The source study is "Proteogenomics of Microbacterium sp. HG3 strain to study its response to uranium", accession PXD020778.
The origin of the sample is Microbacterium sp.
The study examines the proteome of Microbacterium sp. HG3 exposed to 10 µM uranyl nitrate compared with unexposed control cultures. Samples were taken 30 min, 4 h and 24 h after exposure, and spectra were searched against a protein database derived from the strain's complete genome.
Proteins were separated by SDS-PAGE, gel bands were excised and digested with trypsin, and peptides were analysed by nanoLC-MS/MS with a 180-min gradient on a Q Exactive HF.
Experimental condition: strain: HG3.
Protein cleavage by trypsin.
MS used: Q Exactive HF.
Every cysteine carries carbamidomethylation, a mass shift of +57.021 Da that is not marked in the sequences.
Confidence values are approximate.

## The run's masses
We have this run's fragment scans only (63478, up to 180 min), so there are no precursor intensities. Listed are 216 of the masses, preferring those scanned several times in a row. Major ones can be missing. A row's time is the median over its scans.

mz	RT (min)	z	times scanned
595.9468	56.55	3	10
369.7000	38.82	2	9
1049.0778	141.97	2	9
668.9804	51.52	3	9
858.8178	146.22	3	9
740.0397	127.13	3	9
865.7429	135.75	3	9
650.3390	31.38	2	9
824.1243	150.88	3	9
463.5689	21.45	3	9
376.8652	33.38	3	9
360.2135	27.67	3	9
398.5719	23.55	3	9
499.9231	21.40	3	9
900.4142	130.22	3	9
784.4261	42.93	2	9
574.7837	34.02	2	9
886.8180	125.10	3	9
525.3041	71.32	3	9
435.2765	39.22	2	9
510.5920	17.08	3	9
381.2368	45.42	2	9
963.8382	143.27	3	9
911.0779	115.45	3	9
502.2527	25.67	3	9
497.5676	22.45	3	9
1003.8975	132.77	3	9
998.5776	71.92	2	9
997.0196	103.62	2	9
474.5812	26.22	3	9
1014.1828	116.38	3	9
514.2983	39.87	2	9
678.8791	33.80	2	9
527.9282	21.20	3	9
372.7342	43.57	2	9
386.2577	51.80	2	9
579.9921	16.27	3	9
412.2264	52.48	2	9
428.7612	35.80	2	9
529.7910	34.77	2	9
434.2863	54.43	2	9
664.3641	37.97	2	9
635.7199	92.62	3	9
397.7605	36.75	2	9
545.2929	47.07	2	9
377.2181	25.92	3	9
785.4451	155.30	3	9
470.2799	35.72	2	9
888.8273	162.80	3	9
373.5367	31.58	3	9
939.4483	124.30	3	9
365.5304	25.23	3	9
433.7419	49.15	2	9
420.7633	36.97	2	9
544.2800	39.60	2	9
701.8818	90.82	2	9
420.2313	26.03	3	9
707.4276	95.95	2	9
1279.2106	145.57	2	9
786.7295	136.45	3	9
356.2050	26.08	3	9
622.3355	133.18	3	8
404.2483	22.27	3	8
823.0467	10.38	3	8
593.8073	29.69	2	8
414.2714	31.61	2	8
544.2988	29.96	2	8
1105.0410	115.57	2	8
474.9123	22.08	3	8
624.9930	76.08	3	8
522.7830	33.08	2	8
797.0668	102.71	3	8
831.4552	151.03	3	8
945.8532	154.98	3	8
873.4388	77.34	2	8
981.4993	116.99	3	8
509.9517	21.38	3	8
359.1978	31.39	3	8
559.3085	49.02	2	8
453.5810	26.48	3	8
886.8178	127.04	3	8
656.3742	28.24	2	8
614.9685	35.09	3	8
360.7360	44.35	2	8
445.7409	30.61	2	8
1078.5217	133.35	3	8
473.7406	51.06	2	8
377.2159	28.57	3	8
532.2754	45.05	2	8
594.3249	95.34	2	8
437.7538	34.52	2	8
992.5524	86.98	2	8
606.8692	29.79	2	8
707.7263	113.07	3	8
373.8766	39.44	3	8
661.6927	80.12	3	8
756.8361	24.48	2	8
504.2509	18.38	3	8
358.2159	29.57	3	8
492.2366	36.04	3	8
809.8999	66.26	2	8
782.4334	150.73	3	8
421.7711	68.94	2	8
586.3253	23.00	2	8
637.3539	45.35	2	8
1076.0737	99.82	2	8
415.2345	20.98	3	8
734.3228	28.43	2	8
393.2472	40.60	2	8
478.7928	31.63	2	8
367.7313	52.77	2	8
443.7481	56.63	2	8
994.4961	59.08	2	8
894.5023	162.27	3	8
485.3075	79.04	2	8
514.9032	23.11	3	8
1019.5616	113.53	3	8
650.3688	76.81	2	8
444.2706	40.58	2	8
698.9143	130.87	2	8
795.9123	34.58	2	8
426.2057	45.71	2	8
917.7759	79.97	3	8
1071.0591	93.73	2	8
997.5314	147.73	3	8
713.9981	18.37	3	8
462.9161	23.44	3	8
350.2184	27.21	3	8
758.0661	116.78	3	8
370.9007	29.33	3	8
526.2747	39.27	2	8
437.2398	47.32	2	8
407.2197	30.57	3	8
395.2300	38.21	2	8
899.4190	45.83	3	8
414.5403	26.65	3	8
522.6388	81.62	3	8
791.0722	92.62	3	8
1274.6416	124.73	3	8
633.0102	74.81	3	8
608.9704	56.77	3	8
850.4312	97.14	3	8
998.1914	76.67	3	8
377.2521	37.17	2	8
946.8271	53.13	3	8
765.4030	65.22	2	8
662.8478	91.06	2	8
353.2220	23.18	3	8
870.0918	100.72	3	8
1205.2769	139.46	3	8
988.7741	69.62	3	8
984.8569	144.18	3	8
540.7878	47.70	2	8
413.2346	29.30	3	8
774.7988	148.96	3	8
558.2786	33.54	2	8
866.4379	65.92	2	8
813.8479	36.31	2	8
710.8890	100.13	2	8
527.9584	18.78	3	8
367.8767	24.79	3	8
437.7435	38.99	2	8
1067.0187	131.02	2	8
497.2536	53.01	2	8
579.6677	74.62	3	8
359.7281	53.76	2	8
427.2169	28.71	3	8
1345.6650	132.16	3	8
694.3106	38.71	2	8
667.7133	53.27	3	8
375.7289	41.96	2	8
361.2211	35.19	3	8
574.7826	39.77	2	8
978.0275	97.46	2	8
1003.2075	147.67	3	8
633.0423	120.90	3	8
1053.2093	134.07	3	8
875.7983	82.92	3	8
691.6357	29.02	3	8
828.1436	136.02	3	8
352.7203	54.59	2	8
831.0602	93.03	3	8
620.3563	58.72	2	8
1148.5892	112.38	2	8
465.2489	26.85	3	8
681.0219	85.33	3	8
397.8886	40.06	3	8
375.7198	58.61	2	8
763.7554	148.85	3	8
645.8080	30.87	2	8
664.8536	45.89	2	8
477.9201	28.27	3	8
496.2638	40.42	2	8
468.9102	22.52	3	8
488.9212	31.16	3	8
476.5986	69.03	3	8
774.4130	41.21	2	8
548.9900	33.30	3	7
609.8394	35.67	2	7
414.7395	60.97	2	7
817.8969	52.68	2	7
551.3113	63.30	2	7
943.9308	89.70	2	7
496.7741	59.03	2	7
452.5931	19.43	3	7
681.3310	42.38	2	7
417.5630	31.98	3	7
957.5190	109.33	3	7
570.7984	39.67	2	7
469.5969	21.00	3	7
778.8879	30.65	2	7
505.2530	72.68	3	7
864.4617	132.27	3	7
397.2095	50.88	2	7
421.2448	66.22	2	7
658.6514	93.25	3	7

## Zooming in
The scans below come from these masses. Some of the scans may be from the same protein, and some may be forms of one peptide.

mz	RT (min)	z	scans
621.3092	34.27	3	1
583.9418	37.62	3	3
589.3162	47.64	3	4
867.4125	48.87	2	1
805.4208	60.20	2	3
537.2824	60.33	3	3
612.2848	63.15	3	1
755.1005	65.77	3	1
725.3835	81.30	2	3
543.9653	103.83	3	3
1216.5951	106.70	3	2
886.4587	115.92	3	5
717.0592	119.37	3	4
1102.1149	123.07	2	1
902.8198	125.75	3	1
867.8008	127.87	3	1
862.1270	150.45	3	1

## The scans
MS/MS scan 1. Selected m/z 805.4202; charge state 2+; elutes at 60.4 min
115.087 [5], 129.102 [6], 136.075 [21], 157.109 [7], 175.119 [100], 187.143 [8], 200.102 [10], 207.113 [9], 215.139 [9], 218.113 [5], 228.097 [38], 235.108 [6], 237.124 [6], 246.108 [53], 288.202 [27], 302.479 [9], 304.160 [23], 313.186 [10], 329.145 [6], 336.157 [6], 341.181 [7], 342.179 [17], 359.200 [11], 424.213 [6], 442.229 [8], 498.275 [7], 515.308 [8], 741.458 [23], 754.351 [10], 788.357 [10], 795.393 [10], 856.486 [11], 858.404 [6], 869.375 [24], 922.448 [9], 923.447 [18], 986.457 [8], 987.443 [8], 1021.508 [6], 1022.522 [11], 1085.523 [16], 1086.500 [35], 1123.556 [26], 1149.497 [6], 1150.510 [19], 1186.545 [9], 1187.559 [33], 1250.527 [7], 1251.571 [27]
Top candidate: RAYTFDDIAVVPSR
Certainty: fairly confident, 90%
Protein: GuaB3 family IMP dehydrogenase-related protein (NMQ05_05310, A0ACD4BCW0, Microbacterium maritypicum)
Fragment assignments:
* 175.119 = y1
* 869.375 = b7
* 741.458 = y7
* 136.075 = Y immonium
* 342.179 = y3-NH3
* 359.200 = y3
* 856.486 = y8
* 754.351 = b6
* 157.109 = y1-H2O
* 336.157 = int. AYT

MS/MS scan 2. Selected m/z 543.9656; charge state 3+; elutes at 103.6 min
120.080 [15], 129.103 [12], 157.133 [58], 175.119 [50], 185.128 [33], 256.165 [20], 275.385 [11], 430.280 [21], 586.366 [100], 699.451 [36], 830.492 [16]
Top candidate: ALAMGADAVMLGVALAR
Certainty: fairly confident, 90%
Protein: GuaB3 family IMP dehydrogenase-related protein (NMQ05_05310, A0ACD4BCW0, Microbacterium maritypicum)
Fragment assignments:
* 586.366 = y6
* 157.133 = a2
* 175.119 = y1
* 699.451 = y7
* 185.128 = b2
* 430.280 = y4
* 256.165 = b3
* 830.492 = y8

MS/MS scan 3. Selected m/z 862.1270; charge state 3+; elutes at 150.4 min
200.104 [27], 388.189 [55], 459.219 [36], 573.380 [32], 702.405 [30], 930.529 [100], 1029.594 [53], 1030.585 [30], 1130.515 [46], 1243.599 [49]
Top candidate: [-17.0265]-QYLALGDRDDLAQLVLDELALTR
Certainty: fairly confident, 90%
Fragment assignments:
* 930.529 = y8
* 388.189 = b3
* 1029.594 = y9
* 1243.599 = b11
* 1130.515 = b10
* 459.219 = b4
* 573.380 = y5
* 702.405 = y6
* 200.104 = int. AQ

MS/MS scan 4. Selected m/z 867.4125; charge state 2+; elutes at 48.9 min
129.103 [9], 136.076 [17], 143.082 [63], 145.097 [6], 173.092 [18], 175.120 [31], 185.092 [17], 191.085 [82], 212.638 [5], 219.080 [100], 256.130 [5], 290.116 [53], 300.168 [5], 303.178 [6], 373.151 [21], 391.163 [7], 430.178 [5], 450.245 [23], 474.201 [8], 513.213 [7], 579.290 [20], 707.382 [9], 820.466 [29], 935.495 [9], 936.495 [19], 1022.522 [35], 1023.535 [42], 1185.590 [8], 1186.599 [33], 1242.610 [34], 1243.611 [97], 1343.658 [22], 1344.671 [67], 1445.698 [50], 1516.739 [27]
Top candidate: SMATTGYSDLKEFQR
Certainty: confident, 99%
Protein: GuaB3 family IMP dehydrogenase-related protein (NMQ05_05310, A0ACD4BCW0, Microbacterium maritypicum)
Fragment assignments:
* 219.080 = b2
* 191.085 = a2
* 290.116 = b3
* 1022.522 = y8
* 1242.610 = y10
* 175.120 = y1
* 820.466 = y6
* 450.245 = y3
* 1343.658 = y11
* 373.151 = b4-H2O
* 579.290 = y4
* 173.092 = int. AT
* 136.076 = Y immonium
* 707.382 = y5
* 935.495 = y7
* 1185.590 = y9
* 474.201 = b5-H2O
* 391.163 = b4
* 303.178 = y2
* 145.097 = int. AT-CO

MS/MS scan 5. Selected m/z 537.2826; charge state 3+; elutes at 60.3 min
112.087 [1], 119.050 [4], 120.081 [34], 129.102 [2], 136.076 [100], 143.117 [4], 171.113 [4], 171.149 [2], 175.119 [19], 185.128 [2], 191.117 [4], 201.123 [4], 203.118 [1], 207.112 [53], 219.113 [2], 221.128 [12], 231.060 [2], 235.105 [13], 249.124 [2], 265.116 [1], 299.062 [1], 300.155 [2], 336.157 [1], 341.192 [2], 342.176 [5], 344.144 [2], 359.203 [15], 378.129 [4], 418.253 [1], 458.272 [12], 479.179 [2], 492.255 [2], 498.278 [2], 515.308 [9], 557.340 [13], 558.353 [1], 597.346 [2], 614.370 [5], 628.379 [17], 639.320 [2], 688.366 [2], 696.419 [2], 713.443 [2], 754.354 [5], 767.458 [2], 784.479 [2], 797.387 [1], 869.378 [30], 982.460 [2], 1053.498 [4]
The same neutral mass as scan 1, at another charge and at about the same time. The peaks in common include scan 1's b6, b7, y1 and y3.
Top candidate: RAYTFDDIAVVPSR
Certainty: confident, 99%
Protein: GuaB3 family IMP dehydrogenase-related protein (NMQ05_05310, A0ACD4BCW0, Microbacterium maritypicum)
Fragment assignments:
* 136.076 = Y immonium
* 207.112 = int. AY-CO
* 120.081 = F immonium
* 869.378 = b7
* 175.119 = y1
* 628.379 = y6
* 359.203 = y3
* 557.340 = y5
* 235.105 = int. AY
* 458.272 = y4
* 221.128 = y4-NH3²⁺
* 342.176 = y3-NH3
* 754.354 = b6
* 378.129 = int. FDD
* 171.113 = int. AV
* 1053.498 = b9
* 143.117 = int. AV-CO
* 249.124 = int. TF
* 341.192 = y3-H2O
* 479.179 = int. TFDD
* 639.320 = b5
* 231.060 = int. DD
* 492.255 = b4
* 982.460 = b8
* 300.155 = int. DIA
* 344.144 = int. DDI
* 185.128 = int. IA
* 336.157 = int. AYT
* 265.116 = int. YT
* 112.087 = R-NH3 immonium

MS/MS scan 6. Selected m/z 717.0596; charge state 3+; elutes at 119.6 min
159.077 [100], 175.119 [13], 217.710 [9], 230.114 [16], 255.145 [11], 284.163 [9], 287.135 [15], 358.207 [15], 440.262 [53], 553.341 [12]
Top candidate: TGAGVEDLLDRLVQEIPAPR
Certainty: fairly confident, 90%
Fragment assignments:
* 159.077 = b2
* 440.262 = y4
* 230.114 = b3
* 287.135 = b4
* 175.119 = y1
* 553.341 = y5
* 255.145 = y2-NH3

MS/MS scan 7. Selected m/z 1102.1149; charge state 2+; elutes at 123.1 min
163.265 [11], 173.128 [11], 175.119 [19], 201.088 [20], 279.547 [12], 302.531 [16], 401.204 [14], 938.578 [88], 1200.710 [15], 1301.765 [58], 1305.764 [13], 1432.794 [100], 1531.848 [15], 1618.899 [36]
Top candidate: SIAELASVMTVYPQVLINVR
Certainty: fairly confident, 90%
Protein: Phosphoglucosamine mutase (glmM, A0ACD4B8E3, Microbacterium maritypicum)
Fragment assignments:
* 1432.794 = y12
* 938.578 = y8
* 1301.765 = y11
* 1618.899 = y14
* 201.088 = int. AE
* 175.119 = y1
* 1200.710 = y10
* 1531.848 = y13
* 401.204 = b4
* 173.128 = a2

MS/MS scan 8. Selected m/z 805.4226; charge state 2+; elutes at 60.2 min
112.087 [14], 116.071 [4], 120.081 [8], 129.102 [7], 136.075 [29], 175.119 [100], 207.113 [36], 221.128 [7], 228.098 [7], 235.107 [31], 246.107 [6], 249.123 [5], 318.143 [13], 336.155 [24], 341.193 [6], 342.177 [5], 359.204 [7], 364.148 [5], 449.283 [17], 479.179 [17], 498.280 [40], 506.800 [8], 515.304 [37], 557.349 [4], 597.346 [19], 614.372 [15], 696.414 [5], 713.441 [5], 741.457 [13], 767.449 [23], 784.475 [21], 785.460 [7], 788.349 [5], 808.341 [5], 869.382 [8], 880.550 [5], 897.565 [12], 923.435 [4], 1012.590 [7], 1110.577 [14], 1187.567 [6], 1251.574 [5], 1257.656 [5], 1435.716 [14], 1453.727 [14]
Top candidate: AYTFDDIAVVPSRR
Certainty: confident, 99%
Protein: GuaB3 family IMP dehydrogenase-related protein (NMQ05_05310, A0ACD4BCW0, Microbacterium maritypicum)
Fragment assignments:
* 175.119 = y1
* 498.280 = y4-NH3
* 515.304 = y4
* 207.113 = a2
* 235.107 = b2
* 136.075 = Y immonium
* 336.155 = b3
* 767.449 = y7-NH3
* 784.475 = y7
* 597.346 = y5-NH3
* 449.283 = y8²⁺
* 479.179 = int. TFDD
* 614.372 = y5
* 1110.577 = y10-NH3
* 1435.716 = b13
* 112.087 = R-NH3 immonium
* 318.143 = b3-H2O
* 897.565 = y8
* 506.800 = y9²⁺
* 120.081 = F immonium
* 221.128 = int. TF-CO
* 1012.590 = y9
* 341.193 = int. PSR
* 364.148 = int. TFD
* 713.441 = y6
* 1257.656 = y11-NH3
* 249.123 = int. TF
* 808.341 = b7-H2O
* 696.414 = y6-NH3

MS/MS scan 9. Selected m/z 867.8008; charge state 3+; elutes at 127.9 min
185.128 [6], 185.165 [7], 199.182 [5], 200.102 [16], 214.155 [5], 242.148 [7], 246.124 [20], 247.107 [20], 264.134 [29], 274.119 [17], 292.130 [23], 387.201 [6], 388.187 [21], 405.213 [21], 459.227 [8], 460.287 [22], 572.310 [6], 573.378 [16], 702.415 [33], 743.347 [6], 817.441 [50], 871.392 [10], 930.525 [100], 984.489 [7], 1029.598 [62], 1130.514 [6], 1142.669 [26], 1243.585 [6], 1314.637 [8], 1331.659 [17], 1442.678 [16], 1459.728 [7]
Relative to scan 3, this peptide measures about 17.02 Da heavier. Recurring here: scan 3's y5, y6, y8 and y9. Moved by the same mass: scan 3's b3 to 405.213.
Top candidate: QYLALGDRDDLAQLVLDELALTR
Certainty: fairly confident, 90%
Fragment assignments:
* 930.525 = y8
* 1029.598 = y9
* 817.441 = y7
* 702.415 = y6
* 264.134 = a2
* 1142.669 = y10
* 292.130 = b2
* 460.287 = y4
* 405.213 = b3
* 388.187 = b3-NH3
* 1331.659 = b12
* 274.119 = b2-H2O
* 1442.678 = b13-NH3
* 200.102 = int. AQ
* 573.378 = y5
* 1314.637 = b12-NH3
* 459.227 = b4-NH3
* 1459.728 = b13
* 242.148 = int. QL
* 387.201 = b3-H2O
* 1243.585 = b11-NH3
* 1130.514 = b10-NH3
* 572.310 = b5-NH3
* 185.128 = int. LA
* 214.155 = int. QL-CO

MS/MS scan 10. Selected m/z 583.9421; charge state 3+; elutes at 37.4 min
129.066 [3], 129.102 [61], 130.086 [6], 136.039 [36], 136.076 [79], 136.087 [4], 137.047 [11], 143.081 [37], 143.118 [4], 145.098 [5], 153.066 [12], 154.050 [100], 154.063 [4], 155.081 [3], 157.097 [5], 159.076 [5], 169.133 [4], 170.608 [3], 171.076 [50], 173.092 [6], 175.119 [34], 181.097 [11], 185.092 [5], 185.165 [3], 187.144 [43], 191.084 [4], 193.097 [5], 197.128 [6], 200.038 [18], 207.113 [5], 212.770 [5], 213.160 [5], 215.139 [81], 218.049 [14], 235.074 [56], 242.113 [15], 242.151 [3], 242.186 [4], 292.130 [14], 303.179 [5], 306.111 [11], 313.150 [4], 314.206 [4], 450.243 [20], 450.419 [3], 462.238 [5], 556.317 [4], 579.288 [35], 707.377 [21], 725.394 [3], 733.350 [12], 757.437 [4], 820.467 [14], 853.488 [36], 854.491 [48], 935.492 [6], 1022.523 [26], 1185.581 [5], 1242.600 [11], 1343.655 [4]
Against scan 4, this peptide measures about 15.99 Da heavier. Recurring here: that scan's y4, y5, y6, y7, y8, y9, y10 and y11. Shifted by that mass: scan 4's b2 to 235.074, b3 to 306.111.
Top candidate: SM[+15.9949]ATTGYSDLKEFQR
Certainty: confident, 99%
Protein: GuaB3 family IMP dehydrogenase-related protein (NMQ05_05310, A0ACD4BCW0, Microbacterium maritypicum)
Fragment assignments:
* 136.076 = Y immonium
* 235.074 = b2
* 171.076 = b2-CH4SO
* 579.288 = y4
* 175.119 = y1
* 1022.523 = y8
* 707.377 = y5
* 450.243 = y3
* 242.113 = b3-CH4SO
* 820.467 = y6
* 306.111 = b3
* 1242.600 = y10
* 935.492 = y7
* 1185.581 = y9
* 303.179 = y2
* 1343.655 = y11

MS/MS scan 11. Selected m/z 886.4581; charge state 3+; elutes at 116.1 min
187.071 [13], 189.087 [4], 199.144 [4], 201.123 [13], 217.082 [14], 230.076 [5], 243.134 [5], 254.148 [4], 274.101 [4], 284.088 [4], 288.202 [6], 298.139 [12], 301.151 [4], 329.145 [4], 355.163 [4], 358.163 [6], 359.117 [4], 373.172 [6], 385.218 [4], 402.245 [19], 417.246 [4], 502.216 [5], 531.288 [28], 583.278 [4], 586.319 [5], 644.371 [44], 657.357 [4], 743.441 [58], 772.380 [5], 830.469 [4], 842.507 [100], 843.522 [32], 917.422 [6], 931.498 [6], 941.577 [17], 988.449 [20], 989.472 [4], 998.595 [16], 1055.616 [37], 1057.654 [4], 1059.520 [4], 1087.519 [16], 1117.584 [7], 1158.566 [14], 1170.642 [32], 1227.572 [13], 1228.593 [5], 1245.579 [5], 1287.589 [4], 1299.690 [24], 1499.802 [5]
Top candidate: DTVGESAKEAVASLEDGGVVVIENLR
Certainty: confident, 99%
Fragment assignments:
* 842.507 = y7
* 743.441 = y6
* 644.371 = y5
* 1055.616 = y10
* 1170.642 = y11
* 531.288 = y4
* 1299.690 = y12
* 988.449 = b10
* 402.245 = y3
* 941.577 = y8
* 1087.519 = b11
* 998.595 = y9
* 1158.566 = b12
* 217.082 = b2
* 201.123 = int. TV
* 1227.572 = b13-H2O
* 187.071 = int. GE
* 298.139 = b3-H2O
* 373.172 = b4
* 917.422 = b9
* 358.163 = int. LED
* 288.202 = y2
* 502.216 = b5
* 243.134 = int. LE
* 1245.579 = b13
* 230.076 = int. DGG
* 1499.802 = y14
* 355.163 = b4-H2O
* 189.087 = a2
* 199.144 = int. VV
* 359.117 = int. EDGG
* 329.145 = int. DGGV
* 274.101 = int. GES
* 385.218 = y3-NH3

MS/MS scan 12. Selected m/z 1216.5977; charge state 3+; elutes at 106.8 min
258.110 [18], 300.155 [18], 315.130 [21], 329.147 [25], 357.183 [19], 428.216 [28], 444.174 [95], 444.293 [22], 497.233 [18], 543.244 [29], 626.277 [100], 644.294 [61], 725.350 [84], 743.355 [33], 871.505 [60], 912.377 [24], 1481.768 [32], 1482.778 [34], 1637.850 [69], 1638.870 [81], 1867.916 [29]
Top candidate: DAGAEVTVIGADPDGWNINDGVGSTHLDNLAEAVVR
Certainty: fairly confident, 90%
Protein: Phosphoglucosamine mutase (glmM, A0ACD4B8E3, Microbacterium maritypicum)
Fragment assignments:
* 626.277 = b7-H2O
* 444.174 = b5
* 725.350 = b8-H2O
* 1637.850 = y16
* 644.294 = b7
* 871.505 = y8
* 1482.778 = y14+i
* 743.355 = b8
* 1481.768 = y14
* 543.244 = b6
* 428.216 = int. NLAE
* 329.147 = int. AGAE
* 444.293 = y4
* 315.130 = b4
* 258.110 = int. GAE
* 300.155 = int. AEV

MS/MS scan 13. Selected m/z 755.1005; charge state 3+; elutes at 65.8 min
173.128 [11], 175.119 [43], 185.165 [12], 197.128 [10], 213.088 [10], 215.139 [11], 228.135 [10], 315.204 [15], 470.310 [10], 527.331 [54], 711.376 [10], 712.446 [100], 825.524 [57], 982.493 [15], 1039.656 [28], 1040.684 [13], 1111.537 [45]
Top candidate: NGRIPDETVELTLIGKGPVVR
Certainty: fairly confident, 90%
Fragment assignments:
* 712.446 = y7
* 825.524 = y8
* 527.331 = y5
* 1111.537 = b10
* 175.119 = y1
* 1039.656 = y10
* 982.493 = b9
* 215.139 = int. LT
* 711.376 = b13-NH3²⁺
* 197.128 = int. PV
* 470.310 = y4
* 213.088 = int. PD

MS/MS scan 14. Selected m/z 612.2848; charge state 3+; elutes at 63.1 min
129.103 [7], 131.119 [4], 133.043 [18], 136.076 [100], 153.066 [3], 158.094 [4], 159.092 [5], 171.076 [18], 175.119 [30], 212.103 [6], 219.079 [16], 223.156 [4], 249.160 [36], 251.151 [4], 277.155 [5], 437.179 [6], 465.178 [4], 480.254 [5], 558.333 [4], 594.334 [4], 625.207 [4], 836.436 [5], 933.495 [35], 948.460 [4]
Top candidate: YLCPDDHPGWLAAYR via the M+1 peak
Certainty: fairly confident, 90%
Fragment assignments:
* 136.076 = Y immonium
* 249.160 = a2
* 933.495 = y8
* 175.119 = y1
* 133.043 = C(cam) immonium
* 437.179 = b3
* 836.436 = y7
* 480.254 = y4
* 277.155 = b2
* 159.092 = W immonium
* 158.094 = y1-NH3

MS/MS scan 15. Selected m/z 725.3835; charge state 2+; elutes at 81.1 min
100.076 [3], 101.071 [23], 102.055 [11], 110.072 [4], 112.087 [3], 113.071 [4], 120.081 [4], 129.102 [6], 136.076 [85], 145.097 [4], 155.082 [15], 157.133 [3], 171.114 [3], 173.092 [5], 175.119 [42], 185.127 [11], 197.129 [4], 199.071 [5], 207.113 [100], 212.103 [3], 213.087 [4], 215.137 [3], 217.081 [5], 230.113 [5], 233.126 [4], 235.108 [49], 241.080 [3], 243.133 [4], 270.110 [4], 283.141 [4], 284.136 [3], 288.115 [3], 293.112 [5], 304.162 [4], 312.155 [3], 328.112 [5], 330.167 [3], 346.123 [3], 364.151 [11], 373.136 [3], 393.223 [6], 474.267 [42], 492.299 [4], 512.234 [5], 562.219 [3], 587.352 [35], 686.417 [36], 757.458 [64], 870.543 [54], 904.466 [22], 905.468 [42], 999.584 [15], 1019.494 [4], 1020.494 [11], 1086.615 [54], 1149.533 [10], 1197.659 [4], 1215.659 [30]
Top candidate: AYESELAVLGIER
Certainty: confident, 99%
Fragment assignments:
* 207.113 = a2
* 136.076 = Y immonium
* 757.458 = y7
* 870.543 = y8
* 1086.615 = y10
* 235.108 = b2
* 474.267 = y4
* 175.119 = y1
* 686.417 = y6
* 587.352 = y5
* 1215.659 = y11
* 999.584 = y9
* 102.055 = E immonium
* 185.127 = int. LA
* 364.151 = b3
* 328.112 = int. ESE-H2O
* 293.112 = int. YE
* 199.071 = int. ES-H2O
* 217.081 = int. ES
* 1197.659 = y11-H2O
* 243.133 = int. EL
* 304.162 = y2
* 330.167 = int. SEL
* 346.123 = int. ESE
* 112.087 = R-NH3 immonium
* 562.219 = b5-H2O
* 157.133 = int. LA-CO
* 171.114 = int. AV
* 312.155 = int. SEL-H2O
* 215.137 = int. EL-CO

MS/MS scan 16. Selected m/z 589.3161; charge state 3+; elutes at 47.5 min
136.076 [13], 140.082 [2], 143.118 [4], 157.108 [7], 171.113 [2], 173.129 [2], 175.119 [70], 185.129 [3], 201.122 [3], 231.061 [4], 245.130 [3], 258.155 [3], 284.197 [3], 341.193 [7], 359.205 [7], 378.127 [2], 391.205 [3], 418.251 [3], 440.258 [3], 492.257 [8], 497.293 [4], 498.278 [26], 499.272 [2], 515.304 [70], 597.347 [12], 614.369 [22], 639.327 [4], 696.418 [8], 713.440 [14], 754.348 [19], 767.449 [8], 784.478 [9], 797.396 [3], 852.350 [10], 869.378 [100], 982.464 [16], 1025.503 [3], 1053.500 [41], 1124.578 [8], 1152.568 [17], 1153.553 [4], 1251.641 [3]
Relative to scan 8, the neutral mass is about 156.10 Da heavier. Recurring here: that scan's y1, y4, y5, y6 and y7. Moved by the same mass: that scan's b2 to 391.205 (b3 here), b3 to 492.257 (b4 here).
Top candidate: RAYTFDDIAVVPSRR
Certainty: confident, 99%
Protein: GuaB3 family IMP dehydrogenase-related protein (NMQ05_05310, A0ACD4BCW0, Microbacterium maritypicum)
Fragment assignments:
* 869.378 = b7
* 515.304 = y4
* 175.119 = y1
* 1053.500 = b9
* 498.278 = y4-NH3
* 614.369 = y5
* 754.348 = b6
* 1152.568 = b10
* 982.464 = b8
* 713.440 = y6
* 136.076 = Y immonium
* 597.347 = y5-NH3
* 852.350 = b7-NH3
* 784.478 = y7
* 492.257 = b4
* 696.418 = y6-NH3
* 1124.578 = a10
* 767.449 = y7-NH3
* 157.108 = y1-H2O
* 341.193 = int. PSR
* 231.061 = int. DD
* 639.327 = b5
* 497.293 = y4-H2O
* 143.118 = int. AV-CO
* 1025.503 = a9
* 440.258 = int. VPSR
* 284.197 = int. IAV
* 1251.641 = b11
* 185.129 = int. IA
* 391.205 = b3
* 258.155 = y4²⁺
* 418.251 = y3
* 171.113 = int. AV
* 378.127 = int. FDD

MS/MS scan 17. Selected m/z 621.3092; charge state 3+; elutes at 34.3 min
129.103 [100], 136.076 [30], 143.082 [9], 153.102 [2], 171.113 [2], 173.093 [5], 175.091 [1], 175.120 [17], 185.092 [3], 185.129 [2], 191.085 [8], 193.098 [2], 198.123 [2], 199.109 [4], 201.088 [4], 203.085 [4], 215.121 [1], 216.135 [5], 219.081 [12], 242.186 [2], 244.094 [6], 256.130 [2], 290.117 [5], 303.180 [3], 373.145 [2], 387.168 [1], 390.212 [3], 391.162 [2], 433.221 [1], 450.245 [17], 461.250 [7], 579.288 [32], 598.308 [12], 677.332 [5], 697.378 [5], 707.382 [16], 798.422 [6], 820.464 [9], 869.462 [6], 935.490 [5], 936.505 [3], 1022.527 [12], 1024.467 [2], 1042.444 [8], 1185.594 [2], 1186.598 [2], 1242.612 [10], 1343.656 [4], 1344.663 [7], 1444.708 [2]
Against scan 4, the neutral mass is about 128.10 Da heavier. The peaks in common include scan 4's y4, y5, y6, y7, y8, y9, y10 and y11.
Top candidate: KSMATTGYSDLKEFQR
Certainty: confident, 99%
Protein: GuaB3 family IMP dehydrogenase-related protein (NMQ05_05310, A0ACD4BCW0, Microbacterium maritypicum)
Fragment assignments:
* 579.288 = y4
* 136.076 = Y immonium
* 450.245 = y3
* 175.120 = y1
* 707.382 = y5
* 219.081 = int. SM
* 1022.527 = y8
* 1242.612 = y10
* 820.464 = y6
* 1042.444 = b10
* 191.085 = int. SM-CO
* 1344.663 = y11+i
* 935.490 = y7
* 216.135 = b2
* 173.093 = int. AT
* 290.117 = int. SMA
* 677.332 = b7
* 1343.656 = y11
* 203.085 = int. MA
* 199.109 = b2-NH3
* 303.180 = y2
* 1186.598 = y9+i
* 1185.594 = y9
* 198.123 = b2-H2O
* 391.162 = int. SMAT
* 1444.708 = y12
* 242.186 = int. LK
* 433.221 = y3-NH3
* 175.091 = int. MA-CO

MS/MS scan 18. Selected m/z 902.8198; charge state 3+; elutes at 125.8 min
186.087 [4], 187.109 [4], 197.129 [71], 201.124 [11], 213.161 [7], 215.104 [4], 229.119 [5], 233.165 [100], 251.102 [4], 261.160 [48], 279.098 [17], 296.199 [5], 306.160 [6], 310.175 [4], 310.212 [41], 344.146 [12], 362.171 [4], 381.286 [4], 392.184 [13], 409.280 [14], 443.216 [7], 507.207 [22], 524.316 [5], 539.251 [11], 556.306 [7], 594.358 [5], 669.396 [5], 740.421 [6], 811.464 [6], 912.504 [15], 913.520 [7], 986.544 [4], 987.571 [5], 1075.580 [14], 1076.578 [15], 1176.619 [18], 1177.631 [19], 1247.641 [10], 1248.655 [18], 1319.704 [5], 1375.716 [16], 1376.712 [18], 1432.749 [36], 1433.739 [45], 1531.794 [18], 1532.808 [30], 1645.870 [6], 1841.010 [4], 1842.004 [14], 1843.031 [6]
Top candidate: FIYDLDVPVIVGGAATYTAALHLMR
Certainty: confident, 99%
Protein: GuaB3 family IMP dehydrogenase-related protein (NMQ05_05310, A0ACD4BCW0, Microbacterium maritypicum)
Fragment assignments:
* 233.165 = a2
* 197.129 = int. VP
* 261.160 = b2
* 310.212 = int. PVI
* 1432.749 = y14
* 1532.808 = y15+i
* 507.207 = int. YDLD
* 1177.631 = y10+i
* 1376.712 = y13+i
* 1531.794 = y15
* 1176.619 = y10
* 279.098 = int. YD
* 1375.716 = y13
* 1076.578 = y9+i
* 912.504 = y8
* 1075.580 = y9
* 409.280 = int. VPVI
* 392.184 = int. IYD
* 344.146 = int. DLD
* 539.251 = b4
* 201.124 = int. DL-CO
* 1247.641 = y11
* 556.306 = y4
* 443.216 = int. DLDV
* 213.161 = int. VI
* 740.421 = y6
* 811.464 = y7
* 306.160 = y2
* 669.396 = y5
* 296.199 = int. VPV
* 229.119 = int. DL
* 1841.010 = y18
* 215.104 = int. DV
* 187.109 = int. DV-CO
* 251.102 = int. YD-CO
* 186.087 = int. GGA

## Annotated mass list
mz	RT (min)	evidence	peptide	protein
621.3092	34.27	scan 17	KSMATTGYSDLKEFQR	GuaB3 family IMP dehydrogenase-related protein (A0ACD4BCW0)
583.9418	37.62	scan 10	SM[+15.9949]ATTGYSDLKEFQR	GuaB3 family IMP dehydrogenase-related protein (A0ACD4BCW0)
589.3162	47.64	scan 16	RAYTFDDIAVVPSRR	GuaB3 family IMP dehydrogenase-related protein (A0ACD4BCW0)
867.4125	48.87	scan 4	SMATTGYSDLKEFQR	GuaB3 family IMP dehydrogenase-related protein (A0ACD4BCW0)
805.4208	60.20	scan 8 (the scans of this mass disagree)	AYTFDDIAVVPSRR	GuaB3 family IMP dehydrogenase-related protein (A0ACD4BCW0)
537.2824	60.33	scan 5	RAYTFDDIAVVPSR	GuaB3 family IMP dehydrogenase-related protein (A0ACD4BCW0)
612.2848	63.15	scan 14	YLCPDDHPGWLAAYR via the M+1 peak	-
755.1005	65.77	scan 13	NGRIPDETVELTLIGKGPVVR	-
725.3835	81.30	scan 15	AYESELAVLGIER	-
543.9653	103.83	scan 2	ALAMGADAVMLGVALAR	GuaB3 family IMP dehydrogenase-related protein (A0ACD4BCW0)
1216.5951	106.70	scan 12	DAGAEVTVIGADPDGWNINDGVGSTHLDNLAEAVVR	glmM
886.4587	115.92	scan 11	DTVGESAKEAVASLEDGGVVVIENLR	-
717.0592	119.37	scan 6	TGAGVEDLLDRLVQEIPAPR	-
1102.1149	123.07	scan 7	SIAELASVMTVYPQVLINVR	glmM
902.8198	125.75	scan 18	FIYDLDVPVIVGGAATYTAALHLMR	GuaB3 family IMP dehydrogenase-related protein (A0ACD4BCW0)
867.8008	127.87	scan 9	QYLALGDRDDLAQLVLDELALTR	-
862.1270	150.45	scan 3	[-17.0265]-QYLALGDRDDLAQLVLDELALTR	-

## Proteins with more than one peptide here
- Scans 1, 2, 4, 5, 8, 10, 16, 17 and 18: 7 peptides of GuaB3 family IMP dehydrogenase-related protein (NMQ05_05310, A0ACD4BCW0, Microbacterium maritypicum). These scans cover residues 13-27, 181-205, 273-289 and 346-361 of its 371 residues.
- Scans 7 and 12: 2 peptides of Phosphoglucosamine mutase (glmM, A0ACD4B8E3, Microbacterium maritypicum). These scans cover residues 200-235 and 363-382 of its 452 residues.